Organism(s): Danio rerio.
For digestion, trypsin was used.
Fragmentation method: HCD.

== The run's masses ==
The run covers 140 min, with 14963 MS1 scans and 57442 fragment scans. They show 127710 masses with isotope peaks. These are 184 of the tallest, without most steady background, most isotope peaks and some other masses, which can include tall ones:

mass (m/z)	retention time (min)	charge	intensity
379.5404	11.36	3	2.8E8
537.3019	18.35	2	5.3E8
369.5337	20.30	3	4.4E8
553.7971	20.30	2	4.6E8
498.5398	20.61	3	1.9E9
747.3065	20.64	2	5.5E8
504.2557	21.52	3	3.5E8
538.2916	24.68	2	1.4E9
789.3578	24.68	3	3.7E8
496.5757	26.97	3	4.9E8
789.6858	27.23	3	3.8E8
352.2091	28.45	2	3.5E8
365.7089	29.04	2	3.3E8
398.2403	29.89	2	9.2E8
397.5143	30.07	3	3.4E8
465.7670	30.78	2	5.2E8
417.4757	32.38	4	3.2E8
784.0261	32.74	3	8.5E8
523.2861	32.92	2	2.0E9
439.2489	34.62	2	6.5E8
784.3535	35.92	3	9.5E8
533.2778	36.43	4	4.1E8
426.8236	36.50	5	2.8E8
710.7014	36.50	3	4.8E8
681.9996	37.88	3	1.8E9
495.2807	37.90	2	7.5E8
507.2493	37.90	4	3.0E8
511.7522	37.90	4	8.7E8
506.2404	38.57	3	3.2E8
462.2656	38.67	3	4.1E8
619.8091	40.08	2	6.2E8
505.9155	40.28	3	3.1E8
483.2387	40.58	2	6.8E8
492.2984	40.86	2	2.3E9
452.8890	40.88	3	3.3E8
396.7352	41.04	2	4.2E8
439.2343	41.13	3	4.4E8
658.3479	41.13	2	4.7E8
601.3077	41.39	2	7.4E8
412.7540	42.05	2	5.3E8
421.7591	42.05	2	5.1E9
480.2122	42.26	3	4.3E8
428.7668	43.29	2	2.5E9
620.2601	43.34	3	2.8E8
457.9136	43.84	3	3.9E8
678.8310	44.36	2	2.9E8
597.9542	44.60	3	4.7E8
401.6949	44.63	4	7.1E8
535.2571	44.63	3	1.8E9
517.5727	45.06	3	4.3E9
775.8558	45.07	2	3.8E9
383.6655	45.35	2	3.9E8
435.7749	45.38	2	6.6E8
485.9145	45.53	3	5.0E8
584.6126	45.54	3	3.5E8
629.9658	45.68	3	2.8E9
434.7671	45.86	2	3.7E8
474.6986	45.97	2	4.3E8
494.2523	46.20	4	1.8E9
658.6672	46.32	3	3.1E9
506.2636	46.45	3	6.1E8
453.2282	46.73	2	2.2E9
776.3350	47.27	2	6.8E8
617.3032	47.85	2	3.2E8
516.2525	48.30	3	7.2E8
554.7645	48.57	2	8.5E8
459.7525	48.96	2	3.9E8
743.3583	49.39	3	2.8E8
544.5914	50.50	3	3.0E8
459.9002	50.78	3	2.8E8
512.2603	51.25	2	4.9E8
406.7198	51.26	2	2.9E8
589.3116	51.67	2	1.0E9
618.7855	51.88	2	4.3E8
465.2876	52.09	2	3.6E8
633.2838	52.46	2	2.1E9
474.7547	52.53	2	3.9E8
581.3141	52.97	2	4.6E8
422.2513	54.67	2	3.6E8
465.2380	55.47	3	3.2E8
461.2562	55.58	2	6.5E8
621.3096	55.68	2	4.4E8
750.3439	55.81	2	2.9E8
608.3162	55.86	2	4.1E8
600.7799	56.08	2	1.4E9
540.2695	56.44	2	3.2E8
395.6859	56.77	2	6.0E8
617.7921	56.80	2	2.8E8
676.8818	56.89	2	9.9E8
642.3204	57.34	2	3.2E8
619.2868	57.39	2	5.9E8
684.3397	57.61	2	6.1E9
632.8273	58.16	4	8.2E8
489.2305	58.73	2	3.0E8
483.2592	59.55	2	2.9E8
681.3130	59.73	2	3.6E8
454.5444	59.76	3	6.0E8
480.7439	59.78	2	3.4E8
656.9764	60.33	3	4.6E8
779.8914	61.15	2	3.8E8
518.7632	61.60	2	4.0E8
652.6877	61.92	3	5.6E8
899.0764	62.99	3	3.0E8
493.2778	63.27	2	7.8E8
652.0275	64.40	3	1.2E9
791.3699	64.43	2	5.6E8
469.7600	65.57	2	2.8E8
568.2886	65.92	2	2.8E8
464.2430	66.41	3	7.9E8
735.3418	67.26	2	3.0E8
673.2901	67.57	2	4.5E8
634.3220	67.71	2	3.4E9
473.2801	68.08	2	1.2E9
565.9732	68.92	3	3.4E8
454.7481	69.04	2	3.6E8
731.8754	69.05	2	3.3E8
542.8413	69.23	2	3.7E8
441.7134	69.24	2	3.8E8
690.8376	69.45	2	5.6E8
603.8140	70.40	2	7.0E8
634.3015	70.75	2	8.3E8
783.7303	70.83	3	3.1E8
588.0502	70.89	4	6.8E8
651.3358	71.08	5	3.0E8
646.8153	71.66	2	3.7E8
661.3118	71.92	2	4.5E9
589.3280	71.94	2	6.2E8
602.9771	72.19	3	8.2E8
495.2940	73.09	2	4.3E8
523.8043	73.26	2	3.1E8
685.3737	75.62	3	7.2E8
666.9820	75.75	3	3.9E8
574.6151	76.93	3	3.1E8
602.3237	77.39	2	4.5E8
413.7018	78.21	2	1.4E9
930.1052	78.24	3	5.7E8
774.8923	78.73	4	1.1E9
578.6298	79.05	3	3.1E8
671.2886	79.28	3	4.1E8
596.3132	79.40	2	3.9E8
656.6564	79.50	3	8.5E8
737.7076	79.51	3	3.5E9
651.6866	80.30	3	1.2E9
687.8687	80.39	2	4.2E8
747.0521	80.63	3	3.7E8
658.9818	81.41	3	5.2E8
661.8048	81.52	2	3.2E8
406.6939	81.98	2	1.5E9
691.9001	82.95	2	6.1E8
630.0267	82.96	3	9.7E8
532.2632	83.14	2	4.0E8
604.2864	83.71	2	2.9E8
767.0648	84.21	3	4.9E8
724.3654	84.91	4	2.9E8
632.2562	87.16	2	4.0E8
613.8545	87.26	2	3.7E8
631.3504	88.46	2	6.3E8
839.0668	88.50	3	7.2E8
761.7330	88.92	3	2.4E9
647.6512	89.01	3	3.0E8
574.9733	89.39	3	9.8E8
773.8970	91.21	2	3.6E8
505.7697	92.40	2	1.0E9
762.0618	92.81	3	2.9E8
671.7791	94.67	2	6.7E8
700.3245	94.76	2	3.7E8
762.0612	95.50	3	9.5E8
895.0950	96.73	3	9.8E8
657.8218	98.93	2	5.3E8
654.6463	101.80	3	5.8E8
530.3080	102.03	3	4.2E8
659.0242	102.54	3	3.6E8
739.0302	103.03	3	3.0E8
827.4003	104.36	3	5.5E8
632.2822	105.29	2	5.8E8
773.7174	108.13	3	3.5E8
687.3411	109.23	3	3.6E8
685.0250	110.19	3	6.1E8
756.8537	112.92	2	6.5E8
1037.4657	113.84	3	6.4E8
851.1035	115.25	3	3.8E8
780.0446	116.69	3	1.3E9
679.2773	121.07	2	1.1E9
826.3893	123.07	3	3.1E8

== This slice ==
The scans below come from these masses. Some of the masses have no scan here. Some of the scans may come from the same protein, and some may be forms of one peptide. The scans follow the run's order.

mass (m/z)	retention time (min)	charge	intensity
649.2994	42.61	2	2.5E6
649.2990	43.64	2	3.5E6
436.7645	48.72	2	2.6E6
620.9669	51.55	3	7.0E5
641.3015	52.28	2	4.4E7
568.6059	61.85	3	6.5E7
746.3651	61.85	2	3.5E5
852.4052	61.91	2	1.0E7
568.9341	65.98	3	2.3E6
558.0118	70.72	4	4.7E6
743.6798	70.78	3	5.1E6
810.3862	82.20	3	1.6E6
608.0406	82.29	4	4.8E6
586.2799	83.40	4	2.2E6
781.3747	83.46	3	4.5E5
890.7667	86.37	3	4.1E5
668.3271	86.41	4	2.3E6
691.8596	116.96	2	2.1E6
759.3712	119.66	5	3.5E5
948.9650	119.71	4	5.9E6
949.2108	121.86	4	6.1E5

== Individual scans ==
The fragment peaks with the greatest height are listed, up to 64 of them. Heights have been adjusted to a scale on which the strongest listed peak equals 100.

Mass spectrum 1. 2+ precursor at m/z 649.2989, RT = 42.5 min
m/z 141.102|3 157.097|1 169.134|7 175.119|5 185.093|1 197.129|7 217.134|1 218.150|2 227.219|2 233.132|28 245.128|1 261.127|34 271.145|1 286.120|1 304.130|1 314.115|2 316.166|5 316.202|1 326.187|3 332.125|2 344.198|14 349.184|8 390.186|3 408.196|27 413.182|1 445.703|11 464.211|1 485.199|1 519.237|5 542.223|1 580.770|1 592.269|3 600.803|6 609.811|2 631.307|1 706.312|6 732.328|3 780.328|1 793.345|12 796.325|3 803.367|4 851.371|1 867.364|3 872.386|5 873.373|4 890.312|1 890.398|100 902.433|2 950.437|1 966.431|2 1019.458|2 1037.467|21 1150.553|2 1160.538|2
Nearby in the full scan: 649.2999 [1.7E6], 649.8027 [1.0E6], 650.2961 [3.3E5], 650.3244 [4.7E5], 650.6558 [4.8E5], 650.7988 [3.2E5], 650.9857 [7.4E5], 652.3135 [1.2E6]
Proposed sequence: M[Oxidation]LFPSGGQDSSR [very high]
Protein: Cytoplasmic polyadenylation element-binding protein 1 (cpeb1, Q9YGX5)
Annotated peaks: y1 +R = 175.12, y3 +SS = 349.18, y4 +D = 464.21, y8 = 793.35, y9 +P = 890.40, y9++ = 445.70, y10 +F = 1037.47, y10++ = 519.24, y11 +L = 1150.55, b2 +M[Oxidation]L = 261.13, b3 +F = 408.20, y2-NH3 = 245.13, y9-H2O = 872.39, y9-NH3 = 873.37, y10-H2O = 1019.46, b2-CH4SO = 197.13, b3-CH4SO = 344.20, b3-H2O = 390.19, a2 = 233.13, PS-CO internal = 157.10, PS internal = 185.09, PSGGQD internal = 542.22

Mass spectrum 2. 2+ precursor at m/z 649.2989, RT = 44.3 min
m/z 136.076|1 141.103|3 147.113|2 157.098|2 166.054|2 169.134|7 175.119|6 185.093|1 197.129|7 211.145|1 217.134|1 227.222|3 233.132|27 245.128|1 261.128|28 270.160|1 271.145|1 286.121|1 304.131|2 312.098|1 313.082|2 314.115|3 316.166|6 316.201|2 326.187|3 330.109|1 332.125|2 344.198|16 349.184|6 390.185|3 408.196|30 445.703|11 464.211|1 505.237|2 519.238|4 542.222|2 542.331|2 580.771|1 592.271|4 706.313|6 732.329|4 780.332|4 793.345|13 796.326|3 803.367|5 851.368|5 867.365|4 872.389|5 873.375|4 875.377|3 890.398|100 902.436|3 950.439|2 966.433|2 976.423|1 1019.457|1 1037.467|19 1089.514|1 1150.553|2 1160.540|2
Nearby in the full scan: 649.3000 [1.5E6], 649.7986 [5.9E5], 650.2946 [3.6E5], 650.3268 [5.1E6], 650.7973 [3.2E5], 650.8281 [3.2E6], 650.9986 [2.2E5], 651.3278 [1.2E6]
The same precursor as scan 1, but 2 min later. Recurring here: that scan's y3, y4, y8, y9, y9++, y10, y10++ and y11.
Proposed sequence: M[Oxidation]LFPSGGQDSSR [very high]
Protein: Cytoplasmic polyadenylation element-binding protein 1 (cpeb1, Q9YGX5)
Annotated peaks: y1 +R = 175.12, y3 +SS = 349.18, y4 +D = 464.21, y8 = 793.35, y9 +P = 890.40, y9++ = 445.70, y10 +F = 1037.47, y10++ = 519.24, y11 +L = 1150.55, b2 +M[Oxidation]L = 261.13, b3 +F = 408.20, y2-NH3 = 245.13, y9-H2O = 872.39, y9-NH3 = 873.38, y10-H2O = 1019.46, b2-CH4SO = 197.13, b3-CH4SO = 344.20, b3-H2O = 390.19, a2 = 233.13, PS-CO internal = 157.10, PS internal = 185.09, PSGGQD internal = 542.22

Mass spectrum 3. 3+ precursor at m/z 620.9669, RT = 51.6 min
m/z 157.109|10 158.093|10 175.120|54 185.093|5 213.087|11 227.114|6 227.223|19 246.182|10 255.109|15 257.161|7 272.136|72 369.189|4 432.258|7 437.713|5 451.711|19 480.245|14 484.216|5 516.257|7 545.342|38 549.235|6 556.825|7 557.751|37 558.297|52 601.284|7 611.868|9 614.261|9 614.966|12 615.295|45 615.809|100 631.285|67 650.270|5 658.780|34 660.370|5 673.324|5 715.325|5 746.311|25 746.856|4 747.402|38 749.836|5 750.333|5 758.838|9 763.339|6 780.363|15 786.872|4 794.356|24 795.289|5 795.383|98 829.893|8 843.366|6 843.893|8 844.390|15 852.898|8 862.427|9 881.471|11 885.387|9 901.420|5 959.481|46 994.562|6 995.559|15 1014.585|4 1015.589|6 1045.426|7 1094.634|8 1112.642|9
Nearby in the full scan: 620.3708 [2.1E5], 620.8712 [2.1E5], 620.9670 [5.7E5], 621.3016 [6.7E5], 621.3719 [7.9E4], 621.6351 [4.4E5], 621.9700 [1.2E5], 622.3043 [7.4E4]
Proposed sequence: RDPFN[Deamidated]DRPDSDLSAVR [very high]
Protein: Cytoplasmic polyadenylation element-binding protein 1 (cpeb1, Q9YGX5)
Annotated peaks: y1 +R = 175.12, y4 +SAV = 432.26, y5 +L = 545.34, y6 +D = 660.37, y7 +S = 747.40, y8 +D = 862.43, y9 +P = 959.48, y9++ = 480.25, y10++ +R = 558.30, y11++ +D = 615.81, y12++ +N[Deamidated] = 673.32, y13++ +F = 746.86, y14++ +P = 795.38, y15++ +D = 852.90, b2 +RD = 272.14, b3 +P = 369.19, b4 +F = 516.26, b5 +N[Deamidated] = 631.29, b6 +D = 746.31, b7++ +R = 451.71, b9++ +PD = 557.75, b11++ +SD = 658.78, b12++ +L = 715.33, b13++ +S = 758.84, b14++ +A = 794.36, b15++ +V = 843.89, y1-H2O = 157.11, y1-NH3 = 158.09, y2-NH3 = 257.16, y14-NH3++ = 786.87, y15-NH3++ = 844.39, b2-NH3 = 255.11, b5-NH3 = 614.26, b7-NH3 = 885.39, b9-NH3++ = 549.24, b11-NH3++ = 650.27, b13-H2O++ = 749.84, b13-NH3++ = 750.33, prec-H2O+++ = 614.97, prec-NH3+++ = 615.30, DP-CO internal = 185.09, DP internal = 213.09, N[Deamidated]DRP internal = 484.22

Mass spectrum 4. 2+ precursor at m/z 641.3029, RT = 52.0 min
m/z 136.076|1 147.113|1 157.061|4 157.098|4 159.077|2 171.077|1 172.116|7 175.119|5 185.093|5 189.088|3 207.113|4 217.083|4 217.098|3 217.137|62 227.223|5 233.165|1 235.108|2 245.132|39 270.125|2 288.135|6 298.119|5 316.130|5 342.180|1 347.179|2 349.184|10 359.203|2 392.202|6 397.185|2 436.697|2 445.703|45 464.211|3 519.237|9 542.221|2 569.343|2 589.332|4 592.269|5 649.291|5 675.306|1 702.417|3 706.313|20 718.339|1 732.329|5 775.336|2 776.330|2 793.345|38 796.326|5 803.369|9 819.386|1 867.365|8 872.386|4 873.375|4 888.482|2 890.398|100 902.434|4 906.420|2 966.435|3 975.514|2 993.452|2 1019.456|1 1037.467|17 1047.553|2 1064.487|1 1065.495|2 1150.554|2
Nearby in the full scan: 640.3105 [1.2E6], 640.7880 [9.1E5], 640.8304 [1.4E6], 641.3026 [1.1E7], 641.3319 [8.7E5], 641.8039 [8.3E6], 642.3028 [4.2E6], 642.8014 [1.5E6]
Against scan 1, this peptide measures about 15.99 Da lighter. Recurring here: that scan's y3, y4, y8, y9, y9++, y10, y10++ and y11. Shifted by that mass: scan 1's b2 to 245.13, b3 to 392.20.
Proposed sequence: MLFPSGGQDSSR [very high]
Protein: Cytoplasmic polyadenylation element-binding protein 1 (cpeb1, Q9YGX5)
Annotated peaks: y1 +R = 175.12, y3 +SS = 349.18, y4 +D = 464.21, y5 +Q = 592.27, y6 +G = 649.29, y7 +G = 706.31, y8 +S = 793.35, y9 +P = 890.40, y9++ = 445.70, y10 +F = 1037.47, y10++ = 519.24, y11 +L = 1150.55, b2 +ML = 245.13, b3 +F = 392.20, y8-H2O = 775.34, y9-H2O = 872.39, y9-NH3 = 873.38, y9-H2O++ = 436.70, y10-H2O = 1019.46, a2 = 217.14, PS-CO internal = 157.10, PS internal = 185.09, PSGGQD internal = 542.22
Looks chimeric with: FSASGELGTGNIK/2 at m/z 640.83, with y1 = 147.11, b2 = 235.11, y6 = 589.33, y7 = 702.42, y9 = 888.48, y10 = 975.51

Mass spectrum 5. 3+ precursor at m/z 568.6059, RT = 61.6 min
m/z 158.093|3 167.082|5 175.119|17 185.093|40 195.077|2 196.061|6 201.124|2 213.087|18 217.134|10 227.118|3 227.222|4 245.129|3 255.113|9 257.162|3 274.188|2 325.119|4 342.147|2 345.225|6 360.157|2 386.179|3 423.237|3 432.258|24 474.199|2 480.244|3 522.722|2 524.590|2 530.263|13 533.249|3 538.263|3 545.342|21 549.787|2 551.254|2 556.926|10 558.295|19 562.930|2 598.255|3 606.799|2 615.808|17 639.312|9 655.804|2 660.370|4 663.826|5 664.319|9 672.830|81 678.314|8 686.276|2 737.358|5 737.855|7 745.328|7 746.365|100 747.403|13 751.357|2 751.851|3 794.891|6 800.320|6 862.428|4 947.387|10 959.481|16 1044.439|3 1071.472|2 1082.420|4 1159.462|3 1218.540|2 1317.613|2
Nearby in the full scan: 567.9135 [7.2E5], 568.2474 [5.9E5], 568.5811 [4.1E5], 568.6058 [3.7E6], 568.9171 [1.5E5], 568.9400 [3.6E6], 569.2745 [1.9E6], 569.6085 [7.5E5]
Compared with scan 3, this peptide measures about 157.08 Da lighter. Shared peaks include scan 3's y5, y6, y7, y8, y9, y9++, y10++ and y11++. Moved by the same mass: scan 3's b5 to 474.20 (b4 here).
Proposed sequence: DPFNDRPDSDLSAVR [very high]
Protein: Cytoplasmic polyadenylation element-binding protein 1 (cpeb1, Q9YGX5)
Annotated peaks: y1 +R = 175.12, y2 +V = 274.19, y3 +A = 345.23, y4 +S = 432.26, y5 +L = 545.34, y6 +D = 660.37, y7 +S = 747.40, y8 +D = 862.43, y9 +P = 959.48, y9++ = 480.24, y10++ +R = 558.30, y11++ +D = 615.81, y12++ +N = 672.83, y13++ +F = 746.37, y14++ +P = 794.89, y14+++ = 530.26, b2 +DP = 213.09, b3 +F = 360.16, b4 +N = 474.20, b6 +DR = 745.33, b9 +PDS = 1044.44, b9++ = 522.72, b10 +D = 1159.46, y1-NH3 = 158.09, y2-NH3 = 257.16, y10-NH3++ = 549.79, y11-H2O++ = 606.80, y12-H2O++ = 663.83, y12-NH3++ = 664.32, y13-H2O++ = 737.36, y13-NH3++ = 737.86, b2-H2O = 195.08, b3-H2O = 342.15, a2 = 185.09, prec-NH3+++ = 562.93, LS internal = 201.12, PF-CO internal = 217.13, PF internal = 245.13, NDR internal = 386.18, FNDR internal = 533.25

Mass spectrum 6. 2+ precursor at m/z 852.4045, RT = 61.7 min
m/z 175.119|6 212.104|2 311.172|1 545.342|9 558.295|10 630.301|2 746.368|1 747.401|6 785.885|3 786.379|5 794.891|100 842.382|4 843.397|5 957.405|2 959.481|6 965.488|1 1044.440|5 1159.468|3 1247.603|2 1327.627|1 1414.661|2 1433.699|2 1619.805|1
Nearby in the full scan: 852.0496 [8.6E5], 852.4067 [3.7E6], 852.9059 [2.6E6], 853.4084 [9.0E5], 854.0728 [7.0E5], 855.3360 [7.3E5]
The same neutral mass as scan 5, at another charge and at about the same time. The peaks in common include that scan's b10, y1, y5, y7, y9, y10++, y13++ and y14++.
Proposed sequence: DPFNDRPDSDLSAVR [very high]
Protein: Cytoplasmic polyadenylation element-binding protein 1 (cpeb1, Q9YGX5)
Annotated peaks: y1 +R = 175.12, y5 = 545.34, y7 +SD = 747.40, y9 +PD = 959.48, y10++ +R = 558.30, y13++ +FND = 746.37, y14++ +P = 794.89, b7 = 842.38, b8 +D = 957.41, b9 +S = 1044.44, b10 +D = 1159.47, y12-NH3 = 1327.63, y14-H2O++ = 785.89, y14-NH3++ = 786.38, prec-H2O++ = 843.40, PFNDR internal = 630.30

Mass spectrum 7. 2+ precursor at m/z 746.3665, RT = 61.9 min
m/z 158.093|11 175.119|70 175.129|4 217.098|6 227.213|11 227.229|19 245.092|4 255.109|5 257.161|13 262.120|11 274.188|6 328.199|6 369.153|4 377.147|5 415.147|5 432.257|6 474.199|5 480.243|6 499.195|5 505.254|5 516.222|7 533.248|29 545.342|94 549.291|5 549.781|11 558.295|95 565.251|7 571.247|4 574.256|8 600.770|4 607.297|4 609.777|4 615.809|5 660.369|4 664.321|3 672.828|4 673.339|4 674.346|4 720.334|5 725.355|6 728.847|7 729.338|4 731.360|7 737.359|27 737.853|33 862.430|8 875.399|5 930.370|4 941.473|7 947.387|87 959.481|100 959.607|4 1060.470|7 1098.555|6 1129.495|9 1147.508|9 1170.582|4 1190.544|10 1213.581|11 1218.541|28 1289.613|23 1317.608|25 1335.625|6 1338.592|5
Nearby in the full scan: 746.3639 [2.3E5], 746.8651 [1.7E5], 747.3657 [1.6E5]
Relative to scan 6, this peptide measures about 212.08 Da lighter. Recurring here: scan 6's y1, y5, y9 and y10++. Shifted by that mass: that scan's b10 to 947.39 (b8 here).
Proposed sequence: FNDRPDSDLSAVR [very high]
Protein: Cytoplasmic polyadenylation element-binding protein 1 (cpeb1, Q9YGX5)
Annotated peaks: y1 +R = 175.12, y2 +V = 274.19, y4 +SA = 432.26, y5 +L = 545.34, y6 +D = 660.37, y8 +DS = 862.43, y9 +P = 959.48, y9++ = 480.24, y10++ +R = 558.30, y11++ +D = 615.81, y12++ +N = 672.83, b2 +FN = 262.12, b3 +D = 377.15, b4 +R = 533.25, b8 = 947.39, b8++ = 474.20, b9 +L = 1060.47, b10 +S = 1147.51, b10++ = 574.26, b11 +A = 1218.54, b11++ = 609.78, b12 +V = 1317.61, y1-NH3 = 158.09, y2-NH3 = 257.16, y3-NH3 = 328.20, y9-H2O = 941.47, y10-NH3 = 1098.56, y10-H2O++ = 549.29, y10-NH3++ = 549.78, y11-NH3 = 1213.58, y11-NH3++ = 607.30, y12-NH3++ = 664.32, b2-NH3 = 245.09, b4-NH3 = 516.22, b8-NH3 = 930.37, b10-H2O = 1129.50, b10-H2O++ = 565.25, b11-H2O++ = 600.77, a4 = 505.25, a11 = 1190.54, a12 = 1289.61, prec-H2O++ = 737.36, prec-NH3++ = 737.85, PDSD internal = 415.15

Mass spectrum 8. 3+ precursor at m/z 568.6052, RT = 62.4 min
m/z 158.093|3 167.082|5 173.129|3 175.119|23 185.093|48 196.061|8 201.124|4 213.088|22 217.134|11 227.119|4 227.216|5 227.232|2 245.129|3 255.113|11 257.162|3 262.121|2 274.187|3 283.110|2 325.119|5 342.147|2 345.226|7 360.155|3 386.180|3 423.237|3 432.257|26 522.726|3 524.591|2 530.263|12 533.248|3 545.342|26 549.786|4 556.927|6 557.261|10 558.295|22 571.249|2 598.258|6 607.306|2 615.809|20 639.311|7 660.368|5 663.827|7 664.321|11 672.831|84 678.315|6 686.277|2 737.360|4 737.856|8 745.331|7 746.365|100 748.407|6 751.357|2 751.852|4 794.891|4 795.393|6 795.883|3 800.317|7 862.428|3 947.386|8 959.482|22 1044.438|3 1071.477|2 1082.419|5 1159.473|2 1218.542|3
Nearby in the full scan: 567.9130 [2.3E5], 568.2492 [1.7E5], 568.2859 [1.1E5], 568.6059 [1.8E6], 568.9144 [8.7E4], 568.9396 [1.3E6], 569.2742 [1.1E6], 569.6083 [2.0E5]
The same neutral mass as scan 6, in a different charge state. The peaks in common include that scan's b9, b10, y1, y5, y9, y10++, y13++ and y14++.
Proposed sequence: DPFNDRPDSDLSAVR [very high]
Protein: Cytoplasmic polyadenylation element-binding protein 1 (cpeb1, Q9YGX5)
Annotated peaks: y1 +R = 175.12, y2 +V = 274.19, y3 +A = 345.23, y4 +S = 432.26, y5 +L = 545.34, y6 +D = 660.37, y8 +DS = 862.43, y9 +P = 959.48, y10++ +R = 558.30, y11++ +D = 615.81, y12++ +N = 672.83, y13++ +F = 746.37, y14++ +P = 794.89, y14+++ = 530.26, b2 +DP = 213.09, b3 +F = 360.16, b6 +NDR = 745.33, b9 +PDS = 1044.44, b9++ = 522.73, b10 +D = 1159.47, y1-NH3 = 158.09, y2-NH3 = 257.16, y10-NH3++ = 549.79, y12-H2O++ = 663.83, y12-NH3++ = 664.32, y13-H2O++ = 737.36, y13-NH3++ = 737.86, b3-H2O = 342.15, a2 = 185.09, LS-CO internal = 173.13, LS internal = 201.12, PF-CO internal = 217.13, PF internal = 245.13, FN internal = 262.12, NDR internal = 386.18, FNDR internal = 533.25, y14++ isotope = 795.39

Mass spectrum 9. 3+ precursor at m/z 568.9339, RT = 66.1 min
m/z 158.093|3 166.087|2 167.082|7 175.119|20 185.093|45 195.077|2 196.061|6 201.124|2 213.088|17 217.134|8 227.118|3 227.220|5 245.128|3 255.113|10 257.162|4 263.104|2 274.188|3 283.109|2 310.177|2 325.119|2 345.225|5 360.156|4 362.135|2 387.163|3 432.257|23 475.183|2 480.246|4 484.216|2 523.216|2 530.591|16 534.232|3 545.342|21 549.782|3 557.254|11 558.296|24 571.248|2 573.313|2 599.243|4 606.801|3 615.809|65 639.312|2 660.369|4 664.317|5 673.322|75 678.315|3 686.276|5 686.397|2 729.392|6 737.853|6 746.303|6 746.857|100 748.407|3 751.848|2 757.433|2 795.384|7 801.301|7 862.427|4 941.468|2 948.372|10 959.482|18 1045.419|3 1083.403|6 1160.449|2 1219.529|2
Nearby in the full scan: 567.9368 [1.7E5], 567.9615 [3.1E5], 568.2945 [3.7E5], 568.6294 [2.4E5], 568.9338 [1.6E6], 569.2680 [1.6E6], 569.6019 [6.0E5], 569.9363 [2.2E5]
Relative to scan 5, the neutral mass is about 0.98 Da heavier. Recurring here: scan 5's y4, y5, y6, y8, y9, y9++, y10++ and y11++. Moved by the same mass, divided by the ion's charge: scan 5's b4 to 475.18, b9 to 1045.42, b9++ to 523.22, b10 to 1160.45, y12++ to 673.32.
Proposed sequence: DPFN[Deamidated]DRPDSDLSAVR [very high]
Protein: Cytoplasmic polyadenylation element-binding protein 1 (cpeb1, Q9YGX5)
Annotated peaks: y1 +R = 175.12, y2 +V = 274.19, y3 +A = 345.23, y4 +S = 432.26, y5 +L = 545.34, y6 +D = 660.37, y8 +DS = 862.43, y9 +P = 959.48, y9++ = 480.25, y10++ +R = 558.30, y11++ +D = 615.81, y12++ +N[Deamidated] = 673.32, y13++ +F = 746.86, y14++ +P = 795.38, y14+++ = 530.59, b2 +DP = 213.09, b3 +F = 360.16, b4 +N[Deamidated] = 475.18, b9 = 1045.42, b9++ = 523.22, b10 +D = 1160.45, y1-NH3 = 158.09, y2-NH3 = 257.16, y7-H2O = 729.39, y9-H2O = 941.47, y10-NH3++ = 549.78, y11-H2O++ = 606.80, y12-H2O++ = 664.32, y13-H2O++ = 737.85, b2-H2O = 195.08, a2 = 185.09, LS internal = 201.12, PF-CO internal = 217.13, PF internal = 245.13, FN[Deamidated] internal = 263.10, N[Deamidated]DR internal = 387.16, N[Deamidated]DRP internal = 484.22, FN[Deamidated]DR internal = 534.23

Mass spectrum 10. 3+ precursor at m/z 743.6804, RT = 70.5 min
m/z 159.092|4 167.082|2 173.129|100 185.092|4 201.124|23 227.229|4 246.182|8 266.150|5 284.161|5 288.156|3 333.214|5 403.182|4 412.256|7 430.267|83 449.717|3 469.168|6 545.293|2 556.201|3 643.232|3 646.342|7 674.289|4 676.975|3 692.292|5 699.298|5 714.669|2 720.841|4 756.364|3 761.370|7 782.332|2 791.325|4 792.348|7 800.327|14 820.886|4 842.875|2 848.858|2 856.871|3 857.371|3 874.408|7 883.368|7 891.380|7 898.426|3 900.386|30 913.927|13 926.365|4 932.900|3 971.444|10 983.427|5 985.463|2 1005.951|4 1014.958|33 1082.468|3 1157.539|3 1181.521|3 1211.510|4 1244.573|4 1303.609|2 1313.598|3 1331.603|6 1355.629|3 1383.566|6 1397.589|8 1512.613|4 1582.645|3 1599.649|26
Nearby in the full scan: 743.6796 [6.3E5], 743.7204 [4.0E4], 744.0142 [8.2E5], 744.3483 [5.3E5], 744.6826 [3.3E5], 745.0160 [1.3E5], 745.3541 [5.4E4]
Proposed sequence: SLSDWERPWSSHDTDPSVK [very high]
Protein: Cytoplasmic polyadenylation element-binding protein 1 (cpeb1, Q9YGX5)
Annotated peaks: y2 +VK = 246.18, y3 +S = 333.21, y4 +P = 430.27, y5 +D = 545.29, y6 +T = 646.34, y7 +D = 761.37, y8 +H = 898.43, y8++ = 449.72, y9 +S = 985.46, y12 +PWS = 1355.63, y13++ +R = 756.36, y14++ +E = 820.89, y15++ +W = 913.93, y17++ +SD = 1014.96, y17+++ = 676.98, y18+++ +L = 714.67, b2 +SL = 201.12, b3 +S = 288.16, b4 +D = 403.18, b7 +WER = 874.41, b9 +PW = 1157.54, b10 +S = 1244.57, b11 +S = 1331.60, b13++ +HD = 792.35, b14++ +T = 842.88, b15++ +D = 900.39, y4-H2O = 412.26, y17-H2O++ = 1005.95, b11-H2O = 1313.60, b15-H2O++ = 891.38, b17-H2O++ = 983.43, a2 = 173.13, a11 = 1303.61, PS-H2O internal = 167.08, PS internal = 185.09, PSV-H2O internal = 266.15, PSV internal = 284.16, HDTD internal = 469.17, immonium W = 159.09

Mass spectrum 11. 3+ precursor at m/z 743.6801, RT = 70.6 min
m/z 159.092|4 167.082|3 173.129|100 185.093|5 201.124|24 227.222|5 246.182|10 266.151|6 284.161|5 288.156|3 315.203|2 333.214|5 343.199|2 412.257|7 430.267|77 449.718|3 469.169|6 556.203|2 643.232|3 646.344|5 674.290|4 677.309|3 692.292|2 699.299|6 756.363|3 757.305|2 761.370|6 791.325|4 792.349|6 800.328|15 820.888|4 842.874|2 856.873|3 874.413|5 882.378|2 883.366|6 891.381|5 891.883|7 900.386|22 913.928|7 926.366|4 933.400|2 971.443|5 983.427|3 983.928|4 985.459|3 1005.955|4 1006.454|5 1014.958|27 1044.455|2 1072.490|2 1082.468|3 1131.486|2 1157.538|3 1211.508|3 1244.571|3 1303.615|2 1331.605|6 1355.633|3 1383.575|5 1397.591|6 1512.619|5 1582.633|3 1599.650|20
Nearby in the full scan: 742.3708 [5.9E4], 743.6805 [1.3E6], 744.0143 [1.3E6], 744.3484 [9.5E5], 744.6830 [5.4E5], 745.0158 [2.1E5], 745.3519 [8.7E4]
The same precursor as scan 10 and at about the same time. The peaks in common include that scan's y7, y8++, y9, y12, y13++, y14++, y15++ and y17++.
Proposed sequence: SLSDWERPWSSHDTDPSVK [very high]
Protein: Cytoplasmic polyadenylation element-binding protein 1 (cpeb1, Q9YGX5)
Annotated peaks: y2 +VK = 246.18, y3 +S = 333.21, y4 +P = 430.27, y6 +TD = 646.34, y7 +D = 761.37, y8++ +H = 449.72, y9 +S = 985.46, y10 +S = 1072.49, y12 +PW = 1355.63, y13++ +R = 756.36, y14++ +E = 820.89, y15++ +W = 913.93, y17++ +SD = 1014.96, b2 +SL = 201.12, b3 +S = 288.16, b7 = 874.41, b9 +PW = 1157.54, b10 +S = 1244.57, b11 +S = 1331.61, b13++ +HD = 792.35, b14++ +T = 842.87, b15++ +D = 900.39, y3-H2O = 315.20, y4-H2O = 412.26, y17-H2O++ = 1005.96, y17-NH3++ = 1006.45, b15-H2O++ = 891.38, b17-H2O++ = 983.43, a2 = 173.13, a11 = 1303.62, PS-H2O internal = 167.08, PS internal = 185.09, PSV-H2O internal = 266.15, PSV internal = 284.16, HDTD internal = 469.17, immonium W = 159.09, b15-H2O++ isotope = 891.88, b17-H2O++ isotope = 983.93

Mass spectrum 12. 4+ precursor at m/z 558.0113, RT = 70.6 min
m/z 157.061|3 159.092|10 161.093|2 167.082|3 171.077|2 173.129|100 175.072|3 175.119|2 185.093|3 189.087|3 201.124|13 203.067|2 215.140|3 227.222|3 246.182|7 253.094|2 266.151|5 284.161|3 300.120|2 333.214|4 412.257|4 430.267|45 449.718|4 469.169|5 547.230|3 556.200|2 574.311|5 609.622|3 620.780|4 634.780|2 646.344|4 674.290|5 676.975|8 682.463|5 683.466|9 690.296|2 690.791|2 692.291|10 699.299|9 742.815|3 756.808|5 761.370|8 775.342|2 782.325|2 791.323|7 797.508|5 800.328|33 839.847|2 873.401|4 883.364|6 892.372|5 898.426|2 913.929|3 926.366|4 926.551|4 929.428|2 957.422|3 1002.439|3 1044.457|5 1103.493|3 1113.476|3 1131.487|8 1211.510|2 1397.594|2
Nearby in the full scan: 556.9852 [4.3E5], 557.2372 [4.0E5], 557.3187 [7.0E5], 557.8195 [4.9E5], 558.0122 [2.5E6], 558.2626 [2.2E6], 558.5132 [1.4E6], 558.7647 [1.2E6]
The same neutral mass as scan 11, in a different charge state and at about the same time. Recurring here: that scan's b2, y2, y3, y4, y6, y7, y8++ and y15++.
Proposed sequence: SLSDWERPWSSHDTDPSVK [high]
Protein: Cytoplasmic polyadenylation element-binding protein 1 (cpeb1, Q9YGX5)
Annotated peaks: y2 +VK = 246.18, y3 +S = 333.21, y4 +P = 430.27, y6 +TD = 646.34, y7 +D = 761.37, y8 +H = 898.43, y8++ = 449.72, y15++ = 913.93, y15+++ = 609.62, y17+++ +SD = 676.98, b2 +SL = 201.12, y4-H2O = 412.26, y11-H2O++ = 620.78, a2 = 173.13, SS-H2O internal = 157.06, PS-H2O internal = 167.08, SS internal = 175.07, PS internal = 185.09, SD internal = 203.07, HD internal = 253.09, PSV-H2O internal = 266.15, PSV internal = 284.16, DPS internal = 300.12, HDTD internal = 469.17, immonium W = 159.09

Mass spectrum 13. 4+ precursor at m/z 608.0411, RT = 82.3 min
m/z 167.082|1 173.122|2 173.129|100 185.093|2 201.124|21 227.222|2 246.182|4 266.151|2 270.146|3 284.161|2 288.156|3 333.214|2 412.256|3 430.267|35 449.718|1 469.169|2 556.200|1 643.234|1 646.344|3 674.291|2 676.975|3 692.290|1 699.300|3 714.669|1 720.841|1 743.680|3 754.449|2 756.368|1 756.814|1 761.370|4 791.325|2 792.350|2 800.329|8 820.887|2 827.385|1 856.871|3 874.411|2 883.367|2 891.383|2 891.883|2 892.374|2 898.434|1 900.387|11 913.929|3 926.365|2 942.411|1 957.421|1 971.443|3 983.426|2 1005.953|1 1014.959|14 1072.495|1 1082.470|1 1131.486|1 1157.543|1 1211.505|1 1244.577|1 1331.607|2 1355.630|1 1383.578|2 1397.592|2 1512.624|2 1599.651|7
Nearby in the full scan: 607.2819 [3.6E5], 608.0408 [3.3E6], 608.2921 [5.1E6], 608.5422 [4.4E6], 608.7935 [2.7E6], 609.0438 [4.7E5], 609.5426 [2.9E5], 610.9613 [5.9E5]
Against scan 10, the neutral mass is about 200.12 Da heavier. Shared peaks include that scan's y8++, y12, y13++, y14++, y15++, y17++, y17+++ and y18+++.
Proposed sequence: SLSLSDWERPWSSHDTDPSVK [very high]
Protein: Cytoplasmic polyadenylation element-binding protein 1 (cpeb1, Q9YGX5)
Annotated peaks: y2 +VK = 246.18, y3 +S = 333.21, y4 +P = 430.27, y6 +TD = 646.34, y7 +D = 761.37, y8 +H = 898.43, y8++ = 449.72, y10 +SS = 1072.50, y12 +PW = 1355.63, y13++ +R = 756.37, y14++ +E = 820.89, y15++ +W = 913.93, y16++ +D = 971.44, y17++ +S = 1014.96, y17+++ = 676.98, y18+++ +L = 714.67, y19+++ +S = 743.68, b2 +SL = 201.12, b3 +S = 288.16, y4-H2O = 412.26, y17-H2O++ = 1005.95, b3-H2O = 270.15, a2 = 173.13, PS-H2O internal = 167.08, PS internal = 185.09, PSV-H2O internal = 266.15, PSV internal = 284.16, HDTD internal = 469.17

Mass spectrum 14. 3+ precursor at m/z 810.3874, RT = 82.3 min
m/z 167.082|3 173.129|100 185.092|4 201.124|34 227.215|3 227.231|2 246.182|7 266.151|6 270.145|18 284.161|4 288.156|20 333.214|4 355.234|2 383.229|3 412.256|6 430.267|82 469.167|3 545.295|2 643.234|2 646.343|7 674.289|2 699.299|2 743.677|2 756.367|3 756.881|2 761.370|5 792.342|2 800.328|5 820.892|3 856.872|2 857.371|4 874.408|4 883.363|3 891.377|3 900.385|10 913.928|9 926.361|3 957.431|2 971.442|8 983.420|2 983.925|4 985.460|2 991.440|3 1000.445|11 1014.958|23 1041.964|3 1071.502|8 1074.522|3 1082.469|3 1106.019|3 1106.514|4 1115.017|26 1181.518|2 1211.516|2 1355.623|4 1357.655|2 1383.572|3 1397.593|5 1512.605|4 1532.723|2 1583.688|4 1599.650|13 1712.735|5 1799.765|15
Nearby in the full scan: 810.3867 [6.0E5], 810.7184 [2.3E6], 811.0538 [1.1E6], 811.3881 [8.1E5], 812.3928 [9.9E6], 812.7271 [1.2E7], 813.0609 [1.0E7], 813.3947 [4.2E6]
Same neutral mass as scan 13, at another charge and at about the same time. Recurring here: scan 13's y7, y12, y13++, y14++, y15++, y16++, y17++ and y19+++.
Proposed sequence: SLSLSDWERPWSSHDTDPSVK [very high]
Protein: Cytoplasmic polyadenylation element-binding protein 1 (cpeb1, Q9YGX5)
Annotated peaks: y2 +VK = 246.18, y3 +S = 333.21, y4 +P = 430.27, y5 +D = 545.30, y6 +T = 646.34, y7 +D = 761.37, y9 +SH = 985.46, y12 +PWS = 1355.62, y13++ +R = 756.37, y14++ +E = 820.89, y15++ +W = 913.93, y16++ +D = 971.44, y17++ +S = 1014.96, y18++ +L = 1071.50, y19++ +S = 1115.02, y19+++ = 743.68, b2 +SL = 201.12, b3 +S = 288.16, b9 = 1074.52, b11 +PW = 1357.66, b17++ = 1000.45, y4-H2O = 412.26, y19-H2O++ = 1106.02, b3-H2O = 270.15, b4-H2O = 383.23, b17-H2O++ = 991.44, a2 = 173.13, PS-H2O internal = 167.08, PS internal = 185.09, PSV-H2O internal = 266.15, PSV internal = 284.16, HDTD internal = 469.17, y19-H2O++ isotope = 1106.51

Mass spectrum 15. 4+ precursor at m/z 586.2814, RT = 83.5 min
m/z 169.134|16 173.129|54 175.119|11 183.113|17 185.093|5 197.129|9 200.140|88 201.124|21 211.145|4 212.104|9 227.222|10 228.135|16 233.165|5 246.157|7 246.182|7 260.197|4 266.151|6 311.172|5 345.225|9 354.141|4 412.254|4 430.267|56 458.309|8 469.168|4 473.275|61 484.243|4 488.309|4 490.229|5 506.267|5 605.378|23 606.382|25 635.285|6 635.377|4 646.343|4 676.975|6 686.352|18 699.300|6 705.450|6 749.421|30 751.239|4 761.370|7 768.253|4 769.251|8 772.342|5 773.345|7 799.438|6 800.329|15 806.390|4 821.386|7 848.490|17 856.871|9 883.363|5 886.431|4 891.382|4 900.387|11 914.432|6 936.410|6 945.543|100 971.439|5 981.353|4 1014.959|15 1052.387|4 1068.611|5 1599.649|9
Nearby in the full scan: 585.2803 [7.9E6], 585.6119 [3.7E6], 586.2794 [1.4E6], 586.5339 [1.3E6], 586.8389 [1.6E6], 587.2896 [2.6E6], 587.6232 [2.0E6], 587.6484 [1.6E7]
Relative to scan 13, the neutral mass is about 87.04 Da lighter. Recurring here: that scan's y2, y4, y6, y7, y16++, y17++ and y17+++. Moved by the same mass: scan 13's b3 to 201.12 (b2 here).
Proposed sequence: LSLSDWERPWSSHDTDPSVK [high]
Protein: Cytoplasmic polyadenylation element-binding protein 1 (cpeb1, Q9YGX5)
Annotated peaks: y2 +VK = 246.18, y4 +PS = 430.27, y6 +TD = 646.34, y7 +D = 761.37, y16++ = 971.44, y17++ +S = 1014.96, y17+++ = 676.98, b2 +LS = 201.12, y4-H2O = 412.25, b2-H2O = 183.11, a2 = 173.13, HDT internal = 354.14, HDTD internal = 469.17

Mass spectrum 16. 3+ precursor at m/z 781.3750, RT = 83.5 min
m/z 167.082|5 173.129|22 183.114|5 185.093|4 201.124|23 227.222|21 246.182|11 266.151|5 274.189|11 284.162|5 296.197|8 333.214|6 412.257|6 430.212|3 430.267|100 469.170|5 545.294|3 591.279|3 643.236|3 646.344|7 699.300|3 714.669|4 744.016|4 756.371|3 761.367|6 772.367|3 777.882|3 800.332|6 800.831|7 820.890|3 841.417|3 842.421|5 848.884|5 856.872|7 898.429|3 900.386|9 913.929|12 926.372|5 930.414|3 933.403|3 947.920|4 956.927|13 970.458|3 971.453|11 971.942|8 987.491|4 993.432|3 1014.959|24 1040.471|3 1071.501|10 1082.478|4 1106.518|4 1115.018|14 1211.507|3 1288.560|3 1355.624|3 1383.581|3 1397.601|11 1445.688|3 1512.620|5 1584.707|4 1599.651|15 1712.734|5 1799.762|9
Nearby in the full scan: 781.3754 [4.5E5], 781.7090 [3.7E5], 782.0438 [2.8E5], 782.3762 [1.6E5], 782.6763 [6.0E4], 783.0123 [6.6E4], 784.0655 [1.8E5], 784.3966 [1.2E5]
The same neutral mass as scan 15, at another charge and at about the same time. Shared peaks include that scan's b2, y2, y4, y6, y7 and y17++.
Proposed sequence: LSLSDWERPWSSHDTDPSVK [very high]
Protein: Cytoplasmic polyadenylation element-binding protein 1 (cpeb1, Q9YGX5)
Annotated peaks: y2 +VK = 246.18, y3 +S = 333.21, y4 +P = 430.27, y5 +D = 545.29, y6 +T = 646.34, y7 +D = 761.37, y8 +H = 898.43, y12 = 1355.62, y13++ +R = 756.37, y14++ +E = 820.89, y15++ +W = 913.93, y17++ +SD = 1014.96, y18++ +L = 1071.50, y18+++ = 714.67, y19++ +S = 1115.02, b2 +LS = 201.12, b8 = 987.49, b14++ = 848.88, b16++ +TD = 956.93, y4-H2O = 412.26, b2-H2O = 183.11, b3-H2O = 296.20, b8-NH3 = 970.46, b16-H2O++ = 947.92, a2 = 173.13, PS-H2O internal = 167.08, PS internal = 185.09, PSV-H2O internal = 266.15, PSV internal = 284.16, HDTD internal = 469.17

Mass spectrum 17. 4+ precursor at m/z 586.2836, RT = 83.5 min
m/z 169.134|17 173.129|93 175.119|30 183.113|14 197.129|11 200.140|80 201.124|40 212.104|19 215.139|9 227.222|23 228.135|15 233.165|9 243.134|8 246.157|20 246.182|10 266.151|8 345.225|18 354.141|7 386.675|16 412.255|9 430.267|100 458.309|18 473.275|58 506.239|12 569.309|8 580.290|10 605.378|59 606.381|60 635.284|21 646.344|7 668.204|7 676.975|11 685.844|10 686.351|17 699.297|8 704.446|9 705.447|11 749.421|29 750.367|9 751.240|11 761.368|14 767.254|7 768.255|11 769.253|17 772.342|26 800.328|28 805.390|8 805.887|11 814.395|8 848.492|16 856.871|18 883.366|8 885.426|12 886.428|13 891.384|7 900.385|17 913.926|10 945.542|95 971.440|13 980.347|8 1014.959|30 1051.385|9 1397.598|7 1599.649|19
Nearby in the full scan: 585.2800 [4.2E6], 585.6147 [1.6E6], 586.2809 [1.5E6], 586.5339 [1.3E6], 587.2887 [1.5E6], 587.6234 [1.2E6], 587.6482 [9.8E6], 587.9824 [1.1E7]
Same neutral mass as scan 16, in a different charge state and at about the same time. Shared peaks include scan 16's b2, y2, y4, y6, y7, y15++ and y17++.
Proposed sequence: LSLSDWERPWSSHDTDPSVK [high]
Protein: Cytoplasmic polyadenylation element-binding protein 1 (cpeb1, Q9YGX5)
Annotated peaks: y2 +VK = 246.18, y4 +PS = 430.27, y6 +TD = 646.34, y7 +D = 761.37, y15++ = 913.93, y16++ +D = 971.44, y17++ +S = 1014.96, y17+++ = 676.98, b2 +LS = 201.12, y4-H2O = 412.26, b2-H2O = 183.11, a2 = 173.13, HDT internal = 354.14

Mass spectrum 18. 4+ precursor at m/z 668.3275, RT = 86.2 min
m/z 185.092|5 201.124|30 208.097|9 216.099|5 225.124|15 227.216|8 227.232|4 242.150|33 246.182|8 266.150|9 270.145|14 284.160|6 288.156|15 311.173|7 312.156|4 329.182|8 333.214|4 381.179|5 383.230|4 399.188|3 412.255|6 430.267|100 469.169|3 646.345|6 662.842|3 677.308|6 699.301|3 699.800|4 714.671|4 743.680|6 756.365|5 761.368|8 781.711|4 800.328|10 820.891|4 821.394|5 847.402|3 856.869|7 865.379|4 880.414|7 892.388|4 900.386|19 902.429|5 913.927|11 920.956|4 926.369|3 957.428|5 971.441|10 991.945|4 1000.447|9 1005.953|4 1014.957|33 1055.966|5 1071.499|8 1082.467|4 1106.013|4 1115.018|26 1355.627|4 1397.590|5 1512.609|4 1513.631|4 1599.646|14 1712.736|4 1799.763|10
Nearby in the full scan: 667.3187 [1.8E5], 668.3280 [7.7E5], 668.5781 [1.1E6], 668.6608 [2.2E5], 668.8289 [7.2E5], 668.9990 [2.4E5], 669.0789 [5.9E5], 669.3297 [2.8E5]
Relative to scan 14, this peptide measures about 241.14 Da heavier. Shared peaks include scan 14's y13++, y14++, y15++, y16++, y17++, y18++, y19++ and y19+++.
Proposed sequence: LQSLSLSDWERPWSSHDTDPSVK [very high]
Protein: Cytoplasmic polyadenylation element-binding protein 1 (cpeb1, Q9YGX5)
Annotated peaks: y2 +VK = 246.18, y3 +S = 333.21, y4 +P = 430.27, y6 +TD = 646.35, y7 +D = 761.37, y12 = 1355.63, y13++ +R = 756.37, y14++ +E = 820.89, y15++ +W = 913.93, y16++ +D = 971.44, y17++ +S = 1014.96, y18++ +L = 1071.50, y18+++ = 714.67, y19++ +S = 1115.02, y19+++ = 743.68, b2 +LQ = 242.15, b3 +S = 329.18, y4-H2O = 412.26, y8-H2O = 880.41, y17-H2O++ = 1005.95, y19-H2O++ = 1106.01, b2-NH3 = 225.12, b3-H2O = 311.17, b3-NH3 = 312.16, PS internal = 185.09, SL internal = 201.12, QS internal = 216.10, PSV-H2O internal = 266.15, SLS-H2O internal = 270.15, PSV internal = 284.16, SLS internal = 288.16, DPSV internal = 399.19, HDTD internal = 469.17, y14++ isotope = 821.39

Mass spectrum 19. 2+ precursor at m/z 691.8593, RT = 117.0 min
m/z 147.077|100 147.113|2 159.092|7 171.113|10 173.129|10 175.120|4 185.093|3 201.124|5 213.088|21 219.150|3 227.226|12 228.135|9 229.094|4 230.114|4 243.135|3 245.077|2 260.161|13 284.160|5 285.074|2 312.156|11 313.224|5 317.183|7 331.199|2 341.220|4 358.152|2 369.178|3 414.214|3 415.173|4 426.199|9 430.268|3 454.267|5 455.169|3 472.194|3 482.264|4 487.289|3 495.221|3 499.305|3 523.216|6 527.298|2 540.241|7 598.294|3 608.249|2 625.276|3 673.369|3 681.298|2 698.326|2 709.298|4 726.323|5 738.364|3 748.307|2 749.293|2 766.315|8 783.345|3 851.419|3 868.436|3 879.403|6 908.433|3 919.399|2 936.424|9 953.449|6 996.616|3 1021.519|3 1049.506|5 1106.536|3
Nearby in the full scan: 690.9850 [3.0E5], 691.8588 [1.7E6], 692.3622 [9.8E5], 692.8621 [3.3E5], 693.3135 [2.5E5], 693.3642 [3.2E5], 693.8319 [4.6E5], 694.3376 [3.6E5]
Proposed sequence: GLPDVNNWGLGLQ [very high]
Protein: Cytoplasmic polyadenylation element-binding protein 1 (cpeb1, Q9YGX5)
Annotated peaks: y1 +Q = 147.08, y2 +L = 260.16, y3 +G = 317.18, y4 +L = 430.27, y5 +G = 487.29, y6 +W = 673.37, b2 +GL = 171.11, b5 +PDV = 482.26, b9 = 953.45, y2-NH3 = 243.14, b8-NH3 = 879.40, b9-NH3 = 936.42, b10-NH3 = 1049.51, b11-NH3 = 1106.54, a5 = 454.27, PD-CO internal = 185.09, PD internal = 213.09, GLG internal = 228.14, NN internal = 229.09, PDV internal = 312.16, GLGL internal = 341.22, NWG internal = 358.15, WGLG internal = 414.21, NNW internal = 415.17, PDVN internal = 426.20, NNWG internal = 472.19, PDVNN internal = 540.24, PDVNNW internal = 726.32, immonium W = 159.09

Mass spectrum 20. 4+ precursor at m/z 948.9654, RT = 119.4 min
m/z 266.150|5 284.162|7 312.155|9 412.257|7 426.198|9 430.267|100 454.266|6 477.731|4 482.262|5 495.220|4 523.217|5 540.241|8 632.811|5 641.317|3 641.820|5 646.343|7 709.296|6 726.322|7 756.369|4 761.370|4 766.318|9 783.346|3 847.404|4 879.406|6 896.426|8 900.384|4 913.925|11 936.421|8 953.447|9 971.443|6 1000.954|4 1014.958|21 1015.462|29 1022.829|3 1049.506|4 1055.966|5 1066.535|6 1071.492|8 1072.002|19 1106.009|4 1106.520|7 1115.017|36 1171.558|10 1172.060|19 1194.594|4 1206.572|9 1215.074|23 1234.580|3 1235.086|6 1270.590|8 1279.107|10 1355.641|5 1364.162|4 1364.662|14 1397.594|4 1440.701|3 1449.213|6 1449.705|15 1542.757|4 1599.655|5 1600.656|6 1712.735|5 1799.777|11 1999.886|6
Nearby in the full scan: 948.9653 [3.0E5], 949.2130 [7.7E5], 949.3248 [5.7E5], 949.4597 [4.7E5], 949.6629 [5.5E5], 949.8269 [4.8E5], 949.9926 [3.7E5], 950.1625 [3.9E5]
Compared with scan 18, the neutral mass is about 1122.55 Da heavier. Shared peaks include that scan's y6, y7, y13++, y15++, y16++, y17++, y18++ and y19++.
Proposed sequence: GLPDVNNWGLGLQSLSLSDWERPWSSHDTDPSVK [very high]
Protein: Cytoplasmic polyadenylation element-binding protein 1 (cpeb1, Q9YGX5)
Annotated peaks: y4 = 430.27, y6 +TD = 646.34, y7 +D = 761.37, y13++ = 756.37, y15++ +WE = 913.93, y16++ +D = 971.44, y17++ +S = 1014.96, y18++ +L = 1071.49, y19++ +S = 1115.02, y20++ +L = 1171.56, y21++ +S = 1215.07, y22++ +Q = 1279.11, y24++ +GL = 1364.16, y26++ +GL = 1449.21, b5 = 482.26, b8 +NNW = 896.43, b9 +G = 953.45, b10 +L = 1066.54, y4-H2O = 412.26, y19-H2O++ = 1106.01, y21-NH3++ = 1206.57, y22-NH3++ = 1270.59, y26-NH3++ = 1440.70, b8-NH3 = 879.41, b9-NH3 = 936.42, b10-NH3 = 1049.51, b11-NH3 = 1106.52, a5 = 454.27, PSV-H2O internal = 266.15, PSV internal = 284.16, PDV internal = 312.16, PDVN internal = 426.20, PDVNN internal = 540.24, PDVNNW internal = 726.32, y17++ isotope = 1015.46, y18++ isotope = 1072.00, y20++ isotope = 1172.06, y26++ isotope = 1449.71

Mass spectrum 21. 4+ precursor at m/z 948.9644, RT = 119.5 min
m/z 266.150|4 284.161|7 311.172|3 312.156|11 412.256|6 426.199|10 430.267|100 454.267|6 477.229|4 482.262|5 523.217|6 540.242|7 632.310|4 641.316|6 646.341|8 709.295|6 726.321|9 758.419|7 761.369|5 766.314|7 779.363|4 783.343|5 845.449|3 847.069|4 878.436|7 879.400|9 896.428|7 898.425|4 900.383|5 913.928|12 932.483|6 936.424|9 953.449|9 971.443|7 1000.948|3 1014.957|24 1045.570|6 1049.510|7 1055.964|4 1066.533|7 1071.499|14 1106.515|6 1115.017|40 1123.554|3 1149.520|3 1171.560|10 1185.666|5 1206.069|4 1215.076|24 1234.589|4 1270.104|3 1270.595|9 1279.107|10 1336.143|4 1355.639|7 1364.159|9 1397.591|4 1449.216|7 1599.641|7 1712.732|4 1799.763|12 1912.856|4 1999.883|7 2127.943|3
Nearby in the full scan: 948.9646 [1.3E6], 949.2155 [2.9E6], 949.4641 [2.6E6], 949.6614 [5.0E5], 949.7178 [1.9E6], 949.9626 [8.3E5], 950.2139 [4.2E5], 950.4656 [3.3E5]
The same precursor as scan 20 and at about the same time. Recurring here: scan 20's y17++, y18++, y19++, y20++, y21++, y22++, y24++ and y26++.
Proposed sequence: GLPDVNNWGLGLQSLSLSDWERPWSSHDTDPSVK [very high]
Protein: Cytoplasmic polyadenylation element-binding protein 1 (cpeb1, Q9YGX5)
Annotated peaks: y4 = 430.27, y6 +TD = 646.34, y7 +D = 761.37, y8 +H = 898.43, y15++ = 913.93, y16++ +D = 971.44, y17++ +S = 1014.96, y18++ +L = 1071.50, y19++ +S = 1115.02, y20++ +L = 1171.56, y21++ +S = 1215.08, y22++ +Q = 1279.11, y24++ +GL = 1364.16, y26++ +GL = 1449.22, b5 = 482.26, b8 +NNW = 896.43, b9 +G = 953.45, b10 +L = 1066.53, b11 +G = 1123.55, y4-H2O = 412.26, y21-H2O++ = 1206.07, y22-H2O++ = 1270.10, y22-NH3++ = 1270.60, b8-NH3 = 879.40, b9-NH3 = 936.42, b10-NH3 = 1049.51, a5 = 454.27, PSV-H2O internal = 266.15, PSV internal = 284.16, PDV internal = 312.16, PDVN internal = 426.20, PDVNN internal = 540.24, PDVNNW internal = 726.32

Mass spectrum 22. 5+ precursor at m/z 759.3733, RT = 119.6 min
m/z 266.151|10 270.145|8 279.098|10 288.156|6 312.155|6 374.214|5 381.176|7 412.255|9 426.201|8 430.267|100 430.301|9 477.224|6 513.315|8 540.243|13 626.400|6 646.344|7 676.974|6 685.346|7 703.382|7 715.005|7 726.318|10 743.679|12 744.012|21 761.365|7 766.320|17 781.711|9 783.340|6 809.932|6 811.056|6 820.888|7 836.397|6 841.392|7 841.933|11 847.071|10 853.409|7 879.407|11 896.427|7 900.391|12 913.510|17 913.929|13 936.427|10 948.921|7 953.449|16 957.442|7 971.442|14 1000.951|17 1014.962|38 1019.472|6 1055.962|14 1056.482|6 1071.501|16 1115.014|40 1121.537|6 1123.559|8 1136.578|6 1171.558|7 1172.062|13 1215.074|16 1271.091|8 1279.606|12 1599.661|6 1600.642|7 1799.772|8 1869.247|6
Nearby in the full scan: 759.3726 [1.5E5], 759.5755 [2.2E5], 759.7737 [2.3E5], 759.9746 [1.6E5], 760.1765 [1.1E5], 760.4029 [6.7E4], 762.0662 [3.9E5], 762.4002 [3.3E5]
Same neutral mass as scan 21, at another charge and at about the same time. Shared peaks include that scan's y7, y15++, y16++, y17++, y18++, y19++, y20++ and y21++.
Proposed sequence: GLPDVNNWGLGLQSLSLSDWERPWSSHDTDPSVK [high]
Protein: Cytoplasmic polyadenylation element-binding protein 1 (cpeb1, Q9YGX5)
Annotated peaks: y4 = 430.27, y6 +TD = 646.34, y7 +D = 761.37, y14++ = 820.89, y15++ +W = 913.93, y16++ +D = 971.44, y17++ +S = 1014.96, y17+++ = 676.97, y18++ +L = 1071.50, y19++ +S = 1115.01, y19+++ = 743.68, y20++ +L = 1171.56, y21++ +S = 1215.07, b8 = 896.43, b9 +G = 953.45, b11 +LG = 1123.56, y4-H2O = 412.26, b8-NH3 = 879.41, b9-NH3 = 936.43, SLS-H2O internal = 270.15, SLS internal = 288.16, PDV internal = 312.16, PDVN internal = 426.20, PDVNN internal = 540.24, PDVNNW internal = 726.32, y19+++ isotope = 744.01, y20++ isotope = 1172.06

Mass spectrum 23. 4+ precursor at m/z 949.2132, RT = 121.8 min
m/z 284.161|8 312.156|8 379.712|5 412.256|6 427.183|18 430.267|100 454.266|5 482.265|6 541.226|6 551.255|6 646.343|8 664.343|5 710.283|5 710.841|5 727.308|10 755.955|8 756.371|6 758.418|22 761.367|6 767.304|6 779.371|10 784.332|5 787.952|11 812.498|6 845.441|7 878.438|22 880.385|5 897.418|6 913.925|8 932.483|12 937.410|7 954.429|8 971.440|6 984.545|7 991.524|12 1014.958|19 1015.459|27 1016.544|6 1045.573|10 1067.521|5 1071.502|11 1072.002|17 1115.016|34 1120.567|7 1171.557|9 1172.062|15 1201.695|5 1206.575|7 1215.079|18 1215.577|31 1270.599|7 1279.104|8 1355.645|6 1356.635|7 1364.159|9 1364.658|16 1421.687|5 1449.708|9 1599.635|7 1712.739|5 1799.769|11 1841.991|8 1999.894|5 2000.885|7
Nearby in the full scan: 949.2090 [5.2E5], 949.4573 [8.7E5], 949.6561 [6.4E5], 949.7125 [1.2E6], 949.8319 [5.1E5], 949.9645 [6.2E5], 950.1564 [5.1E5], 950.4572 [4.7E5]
Compared with scan 20, the neutral mass is about 0.99 Da heavier. Shared peaks include scan 20's y16++, y17++, y18++, y19++, y20++, y21++, y22++ and y24++. Shifted by that mass: scan 20's b8 to 897.42, b9 to 954.43, b10 to 1067.52.
Proposed sequence: GLPDVN[Deamidated]NWGLGLQSLSLSDWERPWSSHDTDPSVK [moderate]; alternatively GLPDVNN[Deamidated]WGLGLQSLSLSDWERPWSSHDTDPSVK [very low]
Protein: Cytoplasmic polyadenylation element-binding protein 1 (cpeb1, Q9YGX5)
Annotated peaks for the leading candidate: y4 = 430.27, y6 +TD = 646.34, y7 +D = 761.37, y12 = 1355.65, y13++ +R = 756.37, y15++ +WE = 913.93, y16++ +D = 971.44, y17++ +S = 1014.96, y18++ +L = 1071.50, y19++ +S = 1115.02, y20++ +L = 1171.56, y21++ +S = 1215.08, y22++ +Q = 1279.10, y24++ +GL = 1364.16, b5 = 482.27, b8 +N[Deamidated]NW = 897.42, b9 +G = 954.43, b10 +L = 1067.52, y4-H2O = 412.26, y21-NH3++ = 1206.58, y22-NH3++ = 1270.60, b8-NH3 = 880.39, b9-NH3 = 937.41, a5 = 454.27, PSV internal = 284.16, PDV internal = 312.16, PDVN[Deamidated] internal = 427.18, PDVN[Deamidated]N internal = 541.23, PDVN[Deamidated]NW internal = 727.31, y17++ isotope = 1015.46, y18++ isotope = 1072.00, y20++ isotope = 1172.06, y21++ isotope = 1215.58, y24++ isotope = 1364.66

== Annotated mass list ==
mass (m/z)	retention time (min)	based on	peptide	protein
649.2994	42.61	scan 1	M[Oxidation]LFPSGGQDSSR	cpeb1
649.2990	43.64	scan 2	M[Oxidation]LFPSGGQDSSR	cpeb1
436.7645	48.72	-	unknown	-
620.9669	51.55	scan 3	RDPFN[Deamidated]DRPDSDLSAVR	cpeb1
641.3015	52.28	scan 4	MLFPSGGQDSSR	cpeb1
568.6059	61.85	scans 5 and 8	DPFNDRPDSDLSAVR	cpeb1
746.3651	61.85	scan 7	FNDRPDSDLSAVR	cpeb1
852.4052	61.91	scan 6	DPFNDRPDSDLSAVR	cpeb1
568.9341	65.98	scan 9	DPFN[Deamidated]DRPDSDLSAVR	cpeb1
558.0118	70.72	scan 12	SLSDWERPWSSHDTDPSVK	cpeb1
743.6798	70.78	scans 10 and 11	SLSDWERPWSSHDTDPSVK	cpeb1
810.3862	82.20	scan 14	SLSLSDWERPWSSHDTDPSVK	cpeb1
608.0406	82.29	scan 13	SLSLSDWERPWSSHDTDPSVK	cpeb1
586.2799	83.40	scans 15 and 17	LSLSDWERPWSSHDTDPSVK	cpeb1
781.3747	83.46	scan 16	LSLSDWERPWSSHDTDPSVK	cpeb1
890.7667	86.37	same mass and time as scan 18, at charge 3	LQSLSLSDWERPWSSHDTDPSVK	cpeb1
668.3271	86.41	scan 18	LQSLSLSDWERPWSSHDTDPSVK	cpeb1
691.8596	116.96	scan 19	GLPDVNNWGLGLQ	cpeb1
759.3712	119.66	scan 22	GLPDVNNWGLGLQSLSLSDWERPWSSHDTDPSVK	cpeb1
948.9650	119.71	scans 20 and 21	GLPDVNNWGLGLQSLSLSDWERPWSSHDTDPSVK	cpeb1
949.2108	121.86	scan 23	GLPDVN[Deamidated]NWGLGLQSLSLSDWERPWSSHDTDPSVK (site uncertain)	cpeb1

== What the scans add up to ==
- Scans 1, 2, 3, 4, 5, 6, 7, 8, 9, 10, 11, 12, 13, 14, 15, 16, 17, 18, 19, 20, 21, 22 and 23: 10 peptides of Cytoplasmic polyadenylation element-binding protein 1 (cpeb1, Q9YGX5). These scans cover residues 57-72 and 75-120 of its 559 residues.